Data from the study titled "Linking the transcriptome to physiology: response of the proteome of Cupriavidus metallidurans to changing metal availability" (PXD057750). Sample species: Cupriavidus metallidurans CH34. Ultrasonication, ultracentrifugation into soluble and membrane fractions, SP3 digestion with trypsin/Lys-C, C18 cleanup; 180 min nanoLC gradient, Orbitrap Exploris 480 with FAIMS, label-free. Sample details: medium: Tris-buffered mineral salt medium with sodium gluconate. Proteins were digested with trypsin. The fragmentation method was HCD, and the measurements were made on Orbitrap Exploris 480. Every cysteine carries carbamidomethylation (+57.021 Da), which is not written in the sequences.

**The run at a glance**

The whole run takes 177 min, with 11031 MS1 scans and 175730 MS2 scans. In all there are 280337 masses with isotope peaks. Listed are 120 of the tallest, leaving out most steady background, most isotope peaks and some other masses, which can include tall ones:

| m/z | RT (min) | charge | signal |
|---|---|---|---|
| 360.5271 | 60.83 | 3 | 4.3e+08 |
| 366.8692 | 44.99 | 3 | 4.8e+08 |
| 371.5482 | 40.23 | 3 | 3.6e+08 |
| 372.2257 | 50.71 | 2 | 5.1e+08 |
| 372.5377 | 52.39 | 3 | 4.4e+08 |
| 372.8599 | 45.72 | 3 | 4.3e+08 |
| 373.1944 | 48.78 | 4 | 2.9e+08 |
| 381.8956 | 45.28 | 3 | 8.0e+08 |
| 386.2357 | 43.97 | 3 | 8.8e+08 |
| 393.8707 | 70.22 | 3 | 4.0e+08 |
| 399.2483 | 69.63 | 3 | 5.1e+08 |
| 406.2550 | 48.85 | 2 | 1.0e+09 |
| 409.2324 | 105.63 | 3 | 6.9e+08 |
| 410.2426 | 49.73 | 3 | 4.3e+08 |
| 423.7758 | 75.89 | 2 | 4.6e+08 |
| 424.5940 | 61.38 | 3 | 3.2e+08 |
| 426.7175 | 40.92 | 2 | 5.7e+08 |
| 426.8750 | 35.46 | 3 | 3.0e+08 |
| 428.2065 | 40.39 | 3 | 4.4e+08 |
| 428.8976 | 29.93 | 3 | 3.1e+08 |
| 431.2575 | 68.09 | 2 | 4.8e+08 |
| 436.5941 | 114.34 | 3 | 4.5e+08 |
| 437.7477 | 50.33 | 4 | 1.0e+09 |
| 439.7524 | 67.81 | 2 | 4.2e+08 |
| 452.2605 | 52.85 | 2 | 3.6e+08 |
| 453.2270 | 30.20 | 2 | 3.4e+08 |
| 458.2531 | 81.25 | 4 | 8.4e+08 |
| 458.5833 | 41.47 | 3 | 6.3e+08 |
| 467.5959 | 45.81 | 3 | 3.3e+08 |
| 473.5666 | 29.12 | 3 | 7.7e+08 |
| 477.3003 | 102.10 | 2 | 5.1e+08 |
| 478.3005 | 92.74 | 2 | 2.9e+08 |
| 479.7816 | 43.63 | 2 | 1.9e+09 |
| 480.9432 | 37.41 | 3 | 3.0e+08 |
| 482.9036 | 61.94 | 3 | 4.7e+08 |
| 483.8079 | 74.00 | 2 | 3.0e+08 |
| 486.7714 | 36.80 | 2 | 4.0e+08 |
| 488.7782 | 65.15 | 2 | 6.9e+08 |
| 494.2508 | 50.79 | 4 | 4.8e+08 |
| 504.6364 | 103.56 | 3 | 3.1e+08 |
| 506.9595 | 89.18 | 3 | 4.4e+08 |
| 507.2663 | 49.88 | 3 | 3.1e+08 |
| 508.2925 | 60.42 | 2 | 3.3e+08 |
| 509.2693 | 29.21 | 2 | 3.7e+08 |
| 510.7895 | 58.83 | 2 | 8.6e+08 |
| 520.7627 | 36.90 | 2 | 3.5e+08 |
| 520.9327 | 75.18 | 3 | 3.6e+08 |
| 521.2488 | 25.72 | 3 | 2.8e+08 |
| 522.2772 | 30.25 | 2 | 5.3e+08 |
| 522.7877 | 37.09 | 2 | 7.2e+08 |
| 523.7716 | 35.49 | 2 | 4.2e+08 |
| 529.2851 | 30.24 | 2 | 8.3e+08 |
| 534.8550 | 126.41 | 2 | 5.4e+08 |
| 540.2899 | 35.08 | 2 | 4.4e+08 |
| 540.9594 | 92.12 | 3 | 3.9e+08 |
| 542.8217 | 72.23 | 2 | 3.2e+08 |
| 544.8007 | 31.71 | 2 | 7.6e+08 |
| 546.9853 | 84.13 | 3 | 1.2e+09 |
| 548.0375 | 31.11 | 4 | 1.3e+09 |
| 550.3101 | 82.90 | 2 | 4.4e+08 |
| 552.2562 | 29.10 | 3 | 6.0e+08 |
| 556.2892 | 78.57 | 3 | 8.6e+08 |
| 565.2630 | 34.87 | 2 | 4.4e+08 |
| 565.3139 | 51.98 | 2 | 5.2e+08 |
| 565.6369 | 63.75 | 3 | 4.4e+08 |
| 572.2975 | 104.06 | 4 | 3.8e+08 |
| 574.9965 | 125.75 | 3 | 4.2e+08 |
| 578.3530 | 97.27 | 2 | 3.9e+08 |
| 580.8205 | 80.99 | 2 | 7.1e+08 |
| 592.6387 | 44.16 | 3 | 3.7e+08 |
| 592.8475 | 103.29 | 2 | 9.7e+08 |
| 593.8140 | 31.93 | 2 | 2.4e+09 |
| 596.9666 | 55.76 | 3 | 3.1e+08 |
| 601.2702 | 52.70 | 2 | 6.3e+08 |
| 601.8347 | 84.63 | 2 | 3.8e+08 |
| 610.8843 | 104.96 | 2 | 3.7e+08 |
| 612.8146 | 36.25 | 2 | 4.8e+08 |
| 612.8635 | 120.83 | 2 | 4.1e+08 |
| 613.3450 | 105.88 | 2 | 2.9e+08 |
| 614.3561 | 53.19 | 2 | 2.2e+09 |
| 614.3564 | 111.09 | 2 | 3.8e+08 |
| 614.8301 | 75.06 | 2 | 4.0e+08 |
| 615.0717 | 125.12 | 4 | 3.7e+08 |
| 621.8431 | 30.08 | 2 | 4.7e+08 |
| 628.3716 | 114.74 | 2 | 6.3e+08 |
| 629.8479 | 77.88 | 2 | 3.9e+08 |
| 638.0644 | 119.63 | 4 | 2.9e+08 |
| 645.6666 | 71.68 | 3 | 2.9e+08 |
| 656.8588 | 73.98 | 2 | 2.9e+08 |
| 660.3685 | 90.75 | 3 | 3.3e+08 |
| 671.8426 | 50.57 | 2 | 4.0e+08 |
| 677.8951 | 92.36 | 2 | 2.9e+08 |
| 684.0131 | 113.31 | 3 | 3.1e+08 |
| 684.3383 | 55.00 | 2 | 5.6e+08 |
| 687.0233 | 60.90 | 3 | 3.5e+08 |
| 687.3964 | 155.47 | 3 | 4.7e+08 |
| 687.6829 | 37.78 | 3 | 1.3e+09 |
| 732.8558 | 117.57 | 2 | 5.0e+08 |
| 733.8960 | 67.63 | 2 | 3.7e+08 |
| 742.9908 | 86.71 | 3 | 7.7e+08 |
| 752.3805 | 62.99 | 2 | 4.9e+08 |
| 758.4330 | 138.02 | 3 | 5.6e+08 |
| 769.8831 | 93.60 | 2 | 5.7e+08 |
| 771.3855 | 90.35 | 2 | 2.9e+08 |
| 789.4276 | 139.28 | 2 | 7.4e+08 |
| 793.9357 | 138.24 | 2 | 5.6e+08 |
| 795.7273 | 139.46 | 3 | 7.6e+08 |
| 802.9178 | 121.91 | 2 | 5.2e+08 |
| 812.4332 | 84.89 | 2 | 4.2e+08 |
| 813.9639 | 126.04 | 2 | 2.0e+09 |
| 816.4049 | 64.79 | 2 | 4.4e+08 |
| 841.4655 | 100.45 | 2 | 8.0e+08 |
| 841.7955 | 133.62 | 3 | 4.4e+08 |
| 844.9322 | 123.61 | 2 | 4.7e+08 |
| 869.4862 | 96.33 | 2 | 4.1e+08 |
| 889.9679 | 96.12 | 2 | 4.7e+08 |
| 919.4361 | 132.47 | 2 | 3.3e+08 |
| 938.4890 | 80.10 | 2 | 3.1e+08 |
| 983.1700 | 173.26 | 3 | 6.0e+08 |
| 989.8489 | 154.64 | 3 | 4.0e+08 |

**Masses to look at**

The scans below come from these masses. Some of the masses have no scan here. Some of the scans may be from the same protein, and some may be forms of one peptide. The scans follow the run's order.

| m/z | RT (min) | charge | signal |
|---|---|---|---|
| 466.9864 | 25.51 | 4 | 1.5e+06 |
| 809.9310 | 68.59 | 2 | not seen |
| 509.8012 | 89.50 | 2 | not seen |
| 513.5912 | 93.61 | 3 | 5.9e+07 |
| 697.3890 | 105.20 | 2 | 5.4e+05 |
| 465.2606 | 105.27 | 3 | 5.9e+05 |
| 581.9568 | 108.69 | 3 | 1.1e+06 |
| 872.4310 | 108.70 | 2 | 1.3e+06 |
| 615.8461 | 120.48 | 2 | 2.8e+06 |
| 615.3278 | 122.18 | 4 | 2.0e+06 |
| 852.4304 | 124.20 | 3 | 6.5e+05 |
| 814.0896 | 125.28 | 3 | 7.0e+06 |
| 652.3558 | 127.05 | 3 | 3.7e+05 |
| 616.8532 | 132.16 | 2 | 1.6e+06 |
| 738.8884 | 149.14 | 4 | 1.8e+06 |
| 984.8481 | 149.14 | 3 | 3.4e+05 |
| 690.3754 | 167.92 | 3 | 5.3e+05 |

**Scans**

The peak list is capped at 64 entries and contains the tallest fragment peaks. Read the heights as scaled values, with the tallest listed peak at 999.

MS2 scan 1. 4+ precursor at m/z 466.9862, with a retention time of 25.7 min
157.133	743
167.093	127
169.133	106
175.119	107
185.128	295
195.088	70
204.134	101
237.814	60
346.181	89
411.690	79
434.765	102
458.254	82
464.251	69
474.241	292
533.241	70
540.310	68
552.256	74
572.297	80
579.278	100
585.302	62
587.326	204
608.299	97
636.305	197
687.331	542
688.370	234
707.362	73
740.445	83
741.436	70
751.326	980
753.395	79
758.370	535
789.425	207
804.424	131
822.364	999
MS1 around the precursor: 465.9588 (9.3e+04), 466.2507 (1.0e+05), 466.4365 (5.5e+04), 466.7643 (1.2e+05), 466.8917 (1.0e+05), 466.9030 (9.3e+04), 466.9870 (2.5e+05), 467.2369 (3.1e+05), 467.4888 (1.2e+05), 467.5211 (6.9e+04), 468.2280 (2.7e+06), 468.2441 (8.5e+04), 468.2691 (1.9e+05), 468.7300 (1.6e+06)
Peptide: none found

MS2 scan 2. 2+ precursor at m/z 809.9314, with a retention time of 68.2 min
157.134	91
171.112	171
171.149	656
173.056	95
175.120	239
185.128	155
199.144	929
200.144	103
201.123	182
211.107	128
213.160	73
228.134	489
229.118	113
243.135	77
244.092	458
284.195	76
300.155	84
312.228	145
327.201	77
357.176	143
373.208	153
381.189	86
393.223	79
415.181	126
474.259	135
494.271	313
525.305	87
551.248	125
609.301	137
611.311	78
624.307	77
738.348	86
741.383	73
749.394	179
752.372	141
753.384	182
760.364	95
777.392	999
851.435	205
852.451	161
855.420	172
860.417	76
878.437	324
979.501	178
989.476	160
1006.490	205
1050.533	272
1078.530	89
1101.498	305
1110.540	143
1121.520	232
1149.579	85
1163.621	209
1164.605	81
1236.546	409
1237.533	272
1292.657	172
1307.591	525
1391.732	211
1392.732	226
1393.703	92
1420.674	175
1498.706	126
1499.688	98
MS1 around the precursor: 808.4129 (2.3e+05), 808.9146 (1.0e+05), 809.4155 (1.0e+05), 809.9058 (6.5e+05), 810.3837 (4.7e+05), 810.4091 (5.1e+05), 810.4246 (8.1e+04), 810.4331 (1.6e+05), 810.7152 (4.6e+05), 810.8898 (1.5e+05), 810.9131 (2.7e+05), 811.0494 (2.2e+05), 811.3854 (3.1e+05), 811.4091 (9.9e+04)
Peptide: VQVELAQVQYQASR, probability 99%
From: GTPase HflX (hflX, Q1LLJ7)
Peak annotations:
| m/z | ion |
|---|---|
| 175.120 | y1 |
| 624.307 | y5 |
| 752.372 | y6 |
| 851.435 | y7 |
| 979.501 | y8 |
| 1050.533 | y9 |
| 1163.621 | y10 |
| 1292.657 | y11 |
| 1391.732 | y12 |
| 228.134 | b2 |
| 327.201 | b3 |
| 211.107 | b2-NH3 |
| 1392.732 | y12 iso1 |
Looks chimeric with: VVIADDQTPADTAFR [z=2] - b2 199.144, b3 312.228, y3 393.223, y4 494.271, y5 609.301, b7 741.383, y7 777.392, y8 878.437, y9 1006.490, y10 1121.520, y11 1236.546, y12 1307.591, y13 1420.674

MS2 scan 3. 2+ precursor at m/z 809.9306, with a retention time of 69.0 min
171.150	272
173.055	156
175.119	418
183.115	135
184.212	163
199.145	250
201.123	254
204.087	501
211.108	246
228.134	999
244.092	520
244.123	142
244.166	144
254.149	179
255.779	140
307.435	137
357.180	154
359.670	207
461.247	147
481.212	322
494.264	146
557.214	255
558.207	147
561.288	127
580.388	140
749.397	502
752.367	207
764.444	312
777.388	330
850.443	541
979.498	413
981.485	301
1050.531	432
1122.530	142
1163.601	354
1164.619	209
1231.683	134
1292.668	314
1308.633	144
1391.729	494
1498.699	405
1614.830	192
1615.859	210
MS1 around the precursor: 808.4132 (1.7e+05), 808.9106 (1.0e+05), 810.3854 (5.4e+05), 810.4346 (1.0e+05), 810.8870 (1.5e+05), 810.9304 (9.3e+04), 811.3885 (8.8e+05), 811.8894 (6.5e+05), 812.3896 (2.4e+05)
Same precursor as scan 2. Shared peaks include that scan's b2, y1, y6, y8, y9, y11 and y12.
Peptide: VQVELAQVQYQASR, probability 99%
From: GTPase HflX (hflX, Q1LLJ7)
Peak annotations:
| m/z | ion |
|---|---|
| 175.119 | y1 |
| 461.247 | y4 |
| 752.367 | y6 |
| 979.498 | y8 |
| 1050.531 | y9 |
| 1292.668 | y11 |
| 1391.729 | y12 |
| 228.134 | b2 |
| 211.108 | b2-NH3 |
| 357.180 | internal QVE |

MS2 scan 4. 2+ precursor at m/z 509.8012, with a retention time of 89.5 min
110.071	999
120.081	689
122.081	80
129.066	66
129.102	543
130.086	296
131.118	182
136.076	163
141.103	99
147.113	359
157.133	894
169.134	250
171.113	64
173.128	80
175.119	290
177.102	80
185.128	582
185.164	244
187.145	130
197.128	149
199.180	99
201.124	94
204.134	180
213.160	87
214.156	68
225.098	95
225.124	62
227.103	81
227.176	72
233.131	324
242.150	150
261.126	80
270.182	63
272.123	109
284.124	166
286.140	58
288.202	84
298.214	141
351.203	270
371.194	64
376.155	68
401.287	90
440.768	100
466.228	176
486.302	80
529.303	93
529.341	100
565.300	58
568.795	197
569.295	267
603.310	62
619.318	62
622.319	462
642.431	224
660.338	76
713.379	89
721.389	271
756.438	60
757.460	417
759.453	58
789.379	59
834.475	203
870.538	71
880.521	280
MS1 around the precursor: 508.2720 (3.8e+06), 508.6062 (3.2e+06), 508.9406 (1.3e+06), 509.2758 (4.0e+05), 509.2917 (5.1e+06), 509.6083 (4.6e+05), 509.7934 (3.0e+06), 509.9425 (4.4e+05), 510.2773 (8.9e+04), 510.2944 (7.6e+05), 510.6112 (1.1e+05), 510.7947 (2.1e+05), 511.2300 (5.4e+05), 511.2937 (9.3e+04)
Peptide: AILVGVDFGK, probability 99%
From: GTPase HflX (hflX, Q1LLJ7)
Peak annotations:
| m/z | ion |
|---|---|
| 147.113 | y1 |
| 204.134 | y2 |
| 351.203 | y3 |
| 466.228 | y4 |
| 565.300 | y5 |
| 622.319 | y6 |
| 721.389 | y7 |
| 834.475 | y8 |
| 185.128 | b2 |
| 298.214 | b3 |
| 129.102 | y1-H2O |
| 130.086 | y1-NH3 |
| 157.133 | a2 |
| 270.182 | internal LVG |
| 272.123 | internal GVD |
| 371.194 | internal VGVD |
| 120.081 | imm(F) |
Looks chimeric with: M(+15.99)LDIQLLR [z=2] - y1 175.119, b2 261.126, y2 288.202, b3 376.155, y3 401.287, y5 642.431, y6 757.460, y7 870.538

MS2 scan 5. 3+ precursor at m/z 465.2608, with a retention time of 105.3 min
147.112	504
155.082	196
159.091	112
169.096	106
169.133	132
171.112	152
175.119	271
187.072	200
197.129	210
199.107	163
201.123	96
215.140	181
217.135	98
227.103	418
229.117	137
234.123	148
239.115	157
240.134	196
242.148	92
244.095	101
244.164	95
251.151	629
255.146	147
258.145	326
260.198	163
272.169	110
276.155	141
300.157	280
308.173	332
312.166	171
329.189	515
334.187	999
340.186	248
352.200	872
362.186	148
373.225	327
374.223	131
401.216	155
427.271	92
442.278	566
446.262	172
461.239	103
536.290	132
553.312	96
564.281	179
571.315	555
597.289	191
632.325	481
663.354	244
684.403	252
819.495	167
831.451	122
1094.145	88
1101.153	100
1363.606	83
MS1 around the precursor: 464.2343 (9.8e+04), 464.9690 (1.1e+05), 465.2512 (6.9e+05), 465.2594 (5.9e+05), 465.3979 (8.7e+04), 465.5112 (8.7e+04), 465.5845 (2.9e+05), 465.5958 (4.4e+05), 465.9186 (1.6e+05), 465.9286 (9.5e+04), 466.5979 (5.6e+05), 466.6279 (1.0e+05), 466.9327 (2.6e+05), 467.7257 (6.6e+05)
Peptide: IDAAPELLELGPR, probability 99%
From: GTPase HflX (hflX, Q1LLJ7)
Peak annotations:
| m/z | ion |
|---|---|
| 175.119 | y1 |
| 272.169 | y2 |
| 329.189 | y3 |
| 442.278 | y4 |
| 571.315 | y5 |
| 684.403 | y6 |
| 229.117 | b2 |
| 300.157 | b3 |
| 597.289 | b6 |
| 255.146 | y2-NH3 |
| 312.166 | y3-NH3 |
| 553.312 | y5-H2O |
| 334.187 | y6-NH3^2+ |
| 632.325 | y12-NH3^2+ |
| 201.123 | a2 |
| 240.134 | internal AAP |
| 340.186 | internal PEL |

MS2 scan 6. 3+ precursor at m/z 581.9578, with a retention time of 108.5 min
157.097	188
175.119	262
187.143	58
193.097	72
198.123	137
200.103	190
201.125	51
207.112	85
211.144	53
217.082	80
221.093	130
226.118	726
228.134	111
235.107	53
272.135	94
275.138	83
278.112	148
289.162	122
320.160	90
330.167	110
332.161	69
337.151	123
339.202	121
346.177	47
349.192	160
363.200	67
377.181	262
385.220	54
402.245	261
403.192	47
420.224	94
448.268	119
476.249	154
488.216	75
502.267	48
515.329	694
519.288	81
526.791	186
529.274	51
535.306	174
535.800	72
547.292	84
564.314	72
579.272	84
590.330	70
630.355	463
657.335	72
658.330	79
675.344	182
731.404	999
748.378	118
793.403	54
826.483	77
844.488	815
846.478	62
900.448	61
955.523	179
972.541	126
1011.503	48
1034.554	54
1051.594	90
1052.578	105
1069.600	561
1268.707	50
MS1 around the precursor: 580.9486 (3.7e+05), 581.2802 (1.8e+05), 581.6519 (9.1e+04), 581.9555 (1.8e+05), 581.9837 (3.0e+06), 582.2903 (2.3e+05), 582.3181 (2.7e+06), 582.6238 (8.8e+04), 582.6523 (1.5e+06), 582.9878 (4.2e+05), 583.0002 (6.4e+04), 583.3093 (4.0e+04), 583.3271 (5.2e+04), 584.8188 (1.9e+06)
Peptide: AYAADQLFATLDTTSR, probability 90%
From: GTPase HflX (hflX, Q1LLJ7)
Peak annotations:
| m/z | ion |
|---|---|
| 175.119 | y1 |
| 363.200 | y3 |
| 579.272 | y5 |
| 793.403 | y7 |
| 1011.503 | y9 |
| 235.107 | b2 |
| 377.181 | b4 |
| 207.112 | a2 |
Looks chimeric with: VGYGVAQPQLTDLLNR [z=3] - b2 157.097, y2 289.162, b3 320.160, y3 402.245, b5 476.249, y4 515.329, y5 630.355, b7 675.344, y6 731.404, y7 844.488, y8 972.541, y9 1069.600

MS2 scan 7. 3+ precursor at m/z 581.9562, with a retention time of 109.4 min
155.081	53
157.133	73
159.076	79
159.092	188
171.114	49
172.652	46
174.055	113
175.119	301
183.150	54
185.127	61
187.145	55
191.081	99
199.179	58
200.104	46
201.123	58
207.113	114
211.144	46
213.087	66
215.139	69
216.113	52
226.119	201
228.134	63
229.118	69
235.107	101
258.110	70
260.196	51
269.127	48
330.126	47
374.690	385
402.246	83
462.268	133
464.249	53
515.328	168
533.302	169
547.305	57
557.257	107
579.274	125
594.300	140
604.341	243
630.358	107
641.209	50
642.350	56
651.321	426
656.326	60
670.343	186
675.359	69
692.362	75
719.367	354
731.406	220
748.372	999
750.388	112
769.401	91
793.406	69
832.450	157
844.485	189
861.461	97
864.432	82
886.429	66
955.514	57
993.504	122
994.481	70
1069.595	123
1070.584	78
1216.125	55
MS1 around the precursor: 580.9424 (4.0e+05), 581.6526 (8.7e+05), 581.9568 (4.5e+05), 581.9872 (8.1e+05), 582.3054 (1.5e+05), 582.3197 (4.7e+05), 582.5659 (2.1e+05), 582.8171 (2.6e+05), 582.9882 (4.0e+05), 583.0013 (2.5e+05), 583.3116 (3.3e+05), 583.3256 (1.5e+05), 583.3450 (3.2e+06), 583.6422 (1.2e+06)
The same precursor as scan 6. Recurring here: that scan's b2, y1, y5 and y7.
Peptide: AYAADQLFATLDTTSR, probability 90%
From: GTPase HflX (hflX, Q1LLJ7)
Peak annotations:
| m/z | ion |
|---|---|
| 175.119 | y1 |
| 464.249 | y4 |
| 579.274 | y5 |
| 692.362 | y6 |
| 793.406 | y7 |
| 864.432 | y8 |
| 235.107 | b2 |
| 993.504 | y9-H2O |
| 994.481 | y9-NH3 |
| 207.113 | a2 |
Looks chimeric with: LAEEAGVVLLPGGGFGTR [z=3] - b2 185.127, y6 594.300, y7 651.321, b7 670.343, y8 748.372, y9 861.461

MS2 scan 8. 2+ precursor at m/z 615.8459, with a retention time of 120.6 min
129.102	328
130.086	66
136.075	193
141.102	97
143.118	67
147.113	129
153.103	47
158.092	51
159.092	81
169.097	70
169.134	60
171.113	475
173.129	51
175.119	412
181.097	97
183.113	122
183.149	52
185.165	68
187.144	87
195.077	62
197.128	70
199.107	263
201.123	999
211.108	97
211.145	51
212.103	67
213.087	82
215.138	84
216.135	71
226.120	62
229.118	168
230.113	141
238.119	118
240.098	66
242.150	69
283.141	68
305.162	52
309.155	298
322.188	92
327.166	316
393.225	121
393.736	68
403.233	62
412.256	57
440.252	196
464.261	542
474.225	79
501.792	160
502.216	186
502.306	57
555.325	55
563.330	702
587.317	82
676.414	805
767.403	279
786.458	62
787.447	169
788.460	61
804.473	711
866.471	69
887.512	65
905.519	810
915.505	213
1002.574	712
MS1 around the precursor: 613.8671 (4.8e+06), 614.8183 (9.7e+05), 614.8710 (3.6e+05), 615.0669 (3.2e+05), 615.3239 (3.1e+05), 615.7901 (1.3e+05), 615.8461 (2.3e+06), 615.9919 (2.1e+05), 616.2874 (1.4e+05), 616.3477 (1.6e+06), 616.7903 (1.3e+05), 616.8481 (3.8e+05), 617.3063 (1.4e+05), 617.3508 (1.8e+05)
Peptide: DLPTQLVAAFR, probability 99%
From: GTPase HflX (hflX, Q1LLJ7)
Peak annotations:
| m/z | ion |
|---|---|
| 175.119 | y1 |
| 322.188 | y2 |
| 393.225 | y3 |
| 464.261 | y4 |
| 563.330 | y5 |
| 676.414 | y6 |
| 804.473 | y7 |
| 905.519 | y8 |
| 1002.574 | y9 |
| 501.792 | y9^2+ |
| 229.118 | b2 |
| 158.092 | y1-NH3 |
| 305.162 | y2-NH3 |
| 787.447 | y7-NH3 |
| 887.512 | y8-H2O |
| 211.108 | b2-H2O |
| 201.123 | a2 |
| 143.118 | internal VA-CO |
| 171.113 | internal VA |
| 181.097 | internal PT-H2O |
| 183.149 | internal LP-CO |
| 199.107 | internal PT |
| 211.145 | internal LP |
| 212.103 | internal TQ-H2O |
| 230.113 | internal TQ |
| 242.150 | internal QL |
| 309.155 | internal PTQ-H2O |
| 327.166 | internal PTQ |
| 412.256 | internal QLVA |
| 440.252 | internal LPTQ |

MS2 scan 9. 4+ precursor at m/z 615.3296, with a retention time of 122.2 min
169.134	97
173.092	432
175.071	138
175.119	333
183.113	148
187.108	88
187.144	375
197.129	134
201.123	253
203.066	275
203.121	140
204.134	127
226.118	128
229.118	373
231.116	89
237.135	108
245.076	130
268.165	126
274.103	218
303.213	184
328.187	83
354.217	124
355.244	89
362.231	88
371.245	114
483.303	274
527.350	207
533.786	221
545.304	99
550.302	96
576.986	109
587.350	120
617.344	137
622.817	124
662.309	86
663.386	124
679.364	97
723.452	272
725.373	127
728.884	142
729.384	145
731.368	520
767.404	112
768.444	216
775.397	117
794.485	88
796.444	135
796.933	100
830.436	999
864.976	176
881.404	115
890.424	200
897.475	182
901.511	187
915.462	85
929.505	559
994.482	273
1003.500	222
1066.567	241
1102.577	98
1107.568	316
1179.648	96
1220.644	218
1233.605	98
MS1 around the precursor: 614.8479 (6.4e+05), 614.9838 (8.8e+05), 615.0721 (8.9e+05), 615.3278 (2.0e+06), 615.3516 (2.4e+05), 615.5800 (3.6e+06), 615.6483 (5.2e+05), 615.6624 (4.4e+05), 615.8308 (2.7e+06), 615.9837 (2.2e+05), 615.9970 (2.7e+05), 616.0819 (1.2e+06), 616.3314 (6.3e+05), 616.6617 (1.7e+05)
Peptide: ATLDETVHADLLLHVVDASSPVR, probability 99%
From: GTPase HflX (hflX, Q1LLJ7)
Peak annotations:
| m/z | ion |
|---|---|
| 175.119 | y1 |
| 545.304 | y5 |
| 731.368 | y7 |
| 830.436 | y8 |
| 929.505 | y9 |
| 1066.567 | y10 |
| 533.786 | y10^2+ |
| 1179.648 | y11 |
| 796.444 | y15^2+ |
| 864.976 | y16^2+ |
| 576.986 | y16^3+ |
| 173.092 | b2 |
| 354.217 | y3-NH3 |
| 268.165 | b3-H2O |
| 274.103 | internal DAS |

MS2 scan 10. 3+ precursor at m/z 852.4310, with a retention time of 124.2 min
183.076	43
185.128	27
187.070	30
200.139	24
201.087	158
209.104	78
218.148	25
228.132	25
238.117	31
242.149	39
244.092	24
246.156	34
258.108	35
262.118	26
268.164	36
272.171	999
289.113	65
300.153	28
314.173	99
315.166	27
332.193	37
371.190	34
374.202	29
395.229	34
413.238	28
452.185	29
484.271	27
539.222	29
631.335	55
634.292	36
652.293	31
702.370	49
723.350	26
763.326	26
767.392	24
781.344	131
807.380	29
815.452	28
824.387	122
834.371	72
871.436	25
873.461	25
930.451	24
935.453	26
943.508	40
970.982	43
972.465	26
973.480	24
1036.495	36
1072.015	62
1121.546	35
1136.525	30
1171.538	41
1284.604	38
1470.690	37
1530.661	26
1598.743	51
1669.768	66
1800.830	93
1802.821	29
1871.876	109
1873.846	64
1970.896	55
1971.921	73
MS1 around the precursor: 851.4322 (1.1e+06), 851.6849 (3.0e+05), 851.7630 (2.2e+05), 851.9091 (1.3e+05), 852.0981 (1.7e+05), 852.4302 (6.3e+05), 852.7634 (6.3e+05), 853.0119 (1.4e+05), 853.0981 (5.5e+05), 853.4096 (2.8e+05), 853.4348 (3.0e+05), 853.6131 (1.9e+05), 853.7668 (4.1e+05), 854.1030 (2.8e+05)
Peptide: EAIVAMAQWLSSRPEAPAPYDPR, probability 90%
From: GTPase HflX (hflX, Q1LLJ7)
Peak annotations:
| m/z | ion |
|---|---|
| 272.171 | y2 |
| 871.436 | y15^2+ |
| 935.453 | y16^2+ |
| 970.982 | y17^2+ |
| 1036.495 | y18^2+ |
| 1072.015 | y19^2+ |
| 1121.546 | y20^2+ |
| 201.087 | b2 |
| 314.173 | b3 |
| 413.238 | b4 |
| 484.271 | b5 |
| 183.076 | b2-H2O |
| 395.229 | b4-H2O |
| 185.128 | internal AI |

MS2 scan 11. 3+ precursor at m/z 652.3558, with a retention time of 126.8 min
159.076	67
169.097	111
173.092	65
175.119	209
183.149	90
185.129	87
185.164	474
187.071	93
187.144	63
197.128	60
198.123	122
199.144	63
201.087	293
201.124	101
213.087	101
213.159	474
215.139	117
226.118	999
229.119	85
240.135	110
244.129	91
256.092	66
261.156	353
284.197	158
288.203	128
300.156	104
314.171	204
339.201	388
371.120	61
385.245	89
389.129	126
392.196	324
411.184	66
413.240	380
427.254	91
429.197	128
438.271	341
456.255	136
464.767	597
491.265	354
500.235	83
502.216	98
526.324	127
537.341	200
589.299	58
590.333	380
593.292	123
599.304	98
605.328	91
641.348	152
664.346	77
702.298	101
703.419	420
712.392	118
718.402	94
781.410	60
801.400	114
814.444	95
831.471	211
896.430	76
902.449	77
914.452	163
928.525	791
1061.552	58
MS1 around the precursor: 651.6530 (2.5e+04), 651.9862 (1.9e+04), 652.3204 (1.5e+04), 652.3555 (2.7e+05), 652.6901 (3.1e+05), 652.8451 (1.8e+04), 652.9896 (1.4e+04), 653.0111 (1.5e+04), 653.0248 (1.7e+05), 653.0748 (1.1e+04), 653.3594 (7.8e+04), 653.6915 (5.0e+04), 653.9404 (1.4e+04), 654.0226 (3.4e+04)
Peptide: VLAEIDASDIPQIVVMNK, probability 99%
From: GTPase HflX (hflX, Q1LLJ7)
Peak annotations:
| m/z | ion |
|---|---|
| 261.156 | y2 |
| 392.196 | y3 |
| 491.265 | y4 |
| 590.333 | y5 |
| 703.419 | y6 |
| 831.471 | y7 |
| 928.525 | y8 |
| 464.767 | y8^2+ |
| 213.159 | b2 |
| 284.197 | b3 |
| 413.240 | b4 |
| 526.324 | b5 |
| 641.348 | b6 |
| 712.392 | b7 |
| 914.452 | b9 |
| 244.129 | y2-NH3 |
| 814.444 | y7-NH3 |
| 456.255 | y8-NH3^2+ |
| 781.410 | b8-H2O |
| 896.430 | b9-H2O |
| 185.164 | a2 |
| 385.245 | a4 |
| 159.076 | internal AS |
| 173.092 | internal AE-CO |
| 185.129 | internal LA |
| 187.071 | internal DA |
| 198.123 | internal PQ-CO |
| 199.144 | internal VV |
| 201.087 | internal AE |
| 201.124 | internal ID-CO |
| 226.118 | internal PQ |
| 229.119 | internal ID |
| 300.156 | internal IDA |
| 314.171 | internal LAE |
| 339.201 | internal IPQ |
| 389.129 | internal DASD |
| 427.254 | internal LAEI |
| 429.197 | internal AEID |
| 438.271 | internal PQIV |
| 537.341 | internal PQIVV |

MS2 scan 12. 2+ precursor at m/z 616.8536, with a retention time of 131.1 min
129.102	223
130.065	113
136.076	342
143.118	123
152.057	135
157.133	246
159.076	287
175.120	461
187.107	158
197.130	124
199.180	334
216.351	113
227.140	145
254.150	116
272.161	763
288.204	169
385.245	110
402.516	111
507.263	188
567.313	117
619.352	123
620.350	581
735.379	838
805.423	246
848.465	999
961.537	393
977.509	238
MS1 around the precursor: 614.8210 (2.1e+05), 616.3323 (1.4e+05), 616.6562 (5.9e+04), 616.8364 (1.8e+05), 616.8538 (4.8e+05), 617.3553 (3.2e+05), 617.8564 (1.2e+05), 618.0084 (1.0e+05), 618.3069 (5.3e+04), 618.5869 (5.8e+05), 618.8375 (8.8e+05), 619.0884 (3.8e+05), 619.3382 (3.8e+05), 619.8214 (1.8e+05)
Peptide: TGLILDIFGQR, probability 99%
From: GTPase HflX (hflX, Q1LLJ7)
Peak annotations:
| m/z | ion |
|---|---|
| 175.120 | y1 |
| 507.263 | y4 |
| 620.350 | y5 |
| 735.379 | y6 |
| 848.465 | y7 |
| 961.537 | y8 |
| 159.076 | b2 |
| 272.161 | b3 |
| 385.245 | b4 |
| 254.150 | b3-H2O |

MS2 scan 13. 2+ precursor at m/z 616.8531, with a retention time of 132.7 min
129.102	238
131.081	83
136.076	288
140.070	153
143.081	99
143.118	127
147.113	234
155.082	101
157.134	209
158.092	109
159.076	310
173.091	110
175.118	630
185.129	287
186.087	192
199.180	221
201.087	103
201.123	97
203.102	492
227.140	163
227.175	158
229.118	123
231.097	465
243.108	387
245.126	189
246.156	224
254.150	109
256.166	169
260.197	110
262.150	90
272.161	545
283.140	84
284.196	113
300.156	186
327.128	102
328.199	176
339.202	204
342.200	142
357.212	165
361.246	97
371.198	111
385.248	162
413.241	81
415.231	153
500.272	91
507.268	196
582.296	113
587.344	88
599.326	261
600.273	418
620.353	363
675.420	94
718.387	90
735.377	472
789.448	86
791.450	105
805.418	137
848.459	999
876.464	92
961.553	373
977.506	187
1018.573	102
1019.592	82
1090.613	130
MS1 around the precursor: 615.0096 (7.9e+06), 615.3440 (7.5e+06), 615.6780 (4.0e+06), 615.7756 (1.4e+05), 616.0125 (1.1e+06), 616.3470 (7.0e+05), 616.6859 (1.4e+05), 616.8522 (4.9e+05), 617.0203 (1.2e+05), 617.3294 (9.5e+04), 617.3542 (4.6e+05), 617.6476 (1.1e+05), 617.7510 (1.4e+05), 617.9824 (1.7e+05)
The same precursor as scan 12, but 2 min later. The peaks in common include that scan's b3, b4, y1, y4, y5, y6, y7 and y8.
Peptide: TGLILDIFGQR, probability 99%
From: GTPase HflX (hflX, Q1LLJ7)
Peak annotations:
| m/z | ion |
|---|---|
| 175.118 | y1 |
| 507.268 | y4 |
| 620.353 | y5 |
| 735.377 | y6 |
| 848.459 | y7 |
| 961.553 | y8 |
| 159.076 | b2 |
| 272.161 | b3 |
| 385.248 | b4 |
| 158.092 | y1-NH3 |
| 254.150 | b3-H2O |
| 131.081 | a2 |
| 284.196 | internal GLI |
| 342.200 | internal ILD |

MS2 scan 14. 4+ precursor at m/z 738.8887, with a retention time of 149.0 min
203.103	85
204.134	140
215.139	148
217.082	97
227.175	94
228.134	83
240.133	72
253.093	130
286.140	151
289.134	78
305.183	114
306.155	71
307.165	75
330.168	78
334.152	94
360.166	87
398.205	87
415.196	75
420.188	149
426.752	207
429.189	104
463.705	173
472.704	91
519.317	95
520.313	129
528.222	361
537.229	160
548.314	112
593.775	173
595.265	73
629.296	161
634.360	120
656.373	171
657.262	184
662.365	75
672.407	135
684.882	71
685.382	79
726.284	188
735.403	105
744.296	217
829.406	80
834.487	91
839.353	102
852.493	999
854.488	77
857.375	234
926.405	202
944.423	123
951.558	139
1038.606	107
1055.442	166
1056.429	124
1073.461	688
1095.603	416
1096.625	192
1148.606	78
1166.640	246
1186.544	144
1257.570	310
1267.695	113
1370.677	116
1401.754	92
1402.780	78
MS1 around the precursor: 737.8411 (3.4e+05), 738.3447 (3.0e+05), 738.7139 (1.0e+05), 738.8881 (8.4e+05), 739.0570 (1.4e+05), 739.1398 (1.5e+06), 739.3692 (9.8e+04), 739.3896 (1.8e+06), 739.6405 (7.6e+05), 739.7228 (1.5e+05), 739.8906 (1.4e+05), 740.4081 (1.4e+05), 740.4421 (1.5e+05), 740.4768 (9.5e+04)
Peptide: HDFQESLSELALLTTTAGSVPVHTLTGK, probability 99%
From: GTPase HflX (hflX, Q1LLJ7)
Peak annotations:
| m/z | ion |
|---|---|
| 204.134 | y2 |
| 305.183 | y3 |
| 519.317 | y5 |
| 656.373 | y6 |
| 852.493 | y8 |
| 426.752 | y8^2+ |
| 951.558 | y9 |
| 1038.606 | y10 |
| 1095.603 | y11 |
| 548.314 | y11^2+ |
| 1166.640 | y12 |
| 1267.695 | y13 |
| 634.360 | y13^2+ |
| 684.882 | y14^2+ |
| 735.403 | y15^2+ |
| 253.093 | b2 |
| 528.222 | b4 |
| 657.262 | b5 |
| 744.296 | b6 |
| 857.375 | b7 |
| 429.189 | b7^2+ |
| 944.423 | b8 |
| 472.704 | b8^2+ |
| 1073.461 | b9 |
| 537.229 | b9^2+ |
| 1186.544 | b10 |
| 593.775 | b10^2+ |
| 1257.570 | b11 |
| 629.296 | b11^2+ |
| 1370.677 | b12 |
| 834.487 | y8-H2O |
| 1096.625 | y22-NH3^2+ |
| 726.284 | b6-H2O |
| 839.353 | b7-H2O |
| 420.188 | b7-H2O^2+ |
| 926.405 | b8-H2O |
| 463.705 | b8-H2O^2+ |
| 1055.442 | b9-H2O |
| 1056.429 | b9-NH3 |
| 203.103 | internal TT |
| 215.139 | internal LT |
| 217.082 | internal ES |
| 227.175 | internal LL |
| 330.168 | internal ESL |
| 685.382 | y14^2+ iso1 |

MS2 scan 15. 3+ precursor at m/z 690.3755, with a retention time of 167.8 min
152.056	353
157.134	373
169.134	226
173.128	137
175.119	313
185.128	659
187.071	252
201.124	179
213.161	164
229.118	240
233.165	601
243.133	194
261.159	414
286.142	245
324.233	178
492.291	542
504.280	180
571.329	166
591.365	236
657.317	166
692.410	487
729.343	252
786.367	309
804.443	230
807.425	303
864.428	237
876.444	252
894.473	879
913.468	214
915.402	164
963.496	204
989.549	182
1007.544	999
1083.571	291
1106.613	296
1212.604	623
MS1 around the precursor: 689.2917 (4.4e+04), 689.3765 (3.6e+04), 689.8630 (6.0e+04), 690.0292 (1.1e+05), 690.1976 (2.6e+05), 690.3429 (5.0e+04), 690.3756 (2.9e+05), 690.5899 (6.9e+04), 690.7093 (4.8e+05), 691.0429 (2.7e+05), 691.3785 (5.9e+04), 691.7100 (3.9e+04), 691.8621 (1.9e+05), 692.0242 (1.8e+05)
Peptide: LFLDGFGNVVLSDTVGFIR, probability 99%
From: GTPase HflX (hflX, Q1LLJ7)
Peak annotations:
| m/z | ion |
|---|---|
| 175.119 | y1 |
| 492.291 | y4 |
| 591.365 | y5 |
| 692.410 | y6 |
| 807.425 | y7 |
| 894.473 | y8 |
| 1007.544 | y9 |
| 504.280 | y9^2+ |
| 1106.613 | y10 |
| 261.159 | b2 |
| 864.428 | b8 |
| 963.496 | b9 |
| 876.444 | y8-H2O |
| 989.549 | y9-H2O |
| 233.165 | a2 |
| 173.128 | internal LS-CO |
| 201.124 | internal LS |
| 213.161 | internal VL |
| 229.118 | internal LD |
| 286.142 | internal LDG |

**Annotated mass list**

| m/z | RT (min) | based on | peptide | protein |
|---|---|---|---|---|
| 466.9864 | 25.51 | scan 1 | unlabelled | - |
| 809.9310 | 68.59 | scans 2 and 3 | VQVELAQVQYQASR | hflX |
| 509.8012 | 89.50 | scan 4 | AILVGVDFGK | hflX |
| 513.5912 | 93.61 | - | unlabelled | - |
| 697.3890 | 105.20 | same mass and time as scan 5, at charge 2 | IDAAPELLELGPR | hflX |
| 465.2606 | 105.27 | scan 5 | IDAAPELLELGPR | hflX |
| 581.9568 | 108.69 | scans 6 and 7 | AYAADQLFATLDTTSR | hflX |
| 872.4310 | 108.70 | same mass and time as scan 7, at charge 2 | AYAADQLFATLDTTSR | hflX |
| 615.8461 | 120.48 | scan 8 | DLPTQLVAAFR | hflX |
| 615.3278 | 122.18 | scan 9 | ATLDETVHADLLLHVVDASSPVR | hflX |
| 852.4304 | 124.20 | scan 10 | EAIVAMAQWLSSRPEAPAPYDPR | hflX |
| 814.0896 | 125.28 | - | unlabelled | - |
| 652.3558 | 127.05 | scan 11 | VLAEIDASDIPQIVVMNK | hflX |
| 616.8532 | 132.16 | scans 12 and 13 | TGLILDIFGQR | hflX |
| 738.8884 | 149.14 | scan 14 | HDFQESLSELALLTTTAGSVPVHTLTGK | hflX |
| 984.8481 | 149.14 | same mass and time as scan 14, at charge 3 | HDFQESLSELALLTTTAGSVPVHTLTGK | hflX |
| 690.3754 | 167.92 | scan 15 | LFLDGFGNVVLSDTVGFIR | hflX |

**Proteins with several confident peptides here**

- Scans 2, 3, 4, 5, 6, 7, 8, 9, 10, 11, 12, 13, 14 and 15: 11 peptides of GTPase HflX (hflX, Q1LLJ7). These scans cover residues 14-51, 107-117, 125-138, 226-241, 243-295, 305-335 and 362-384 of its 411 residues.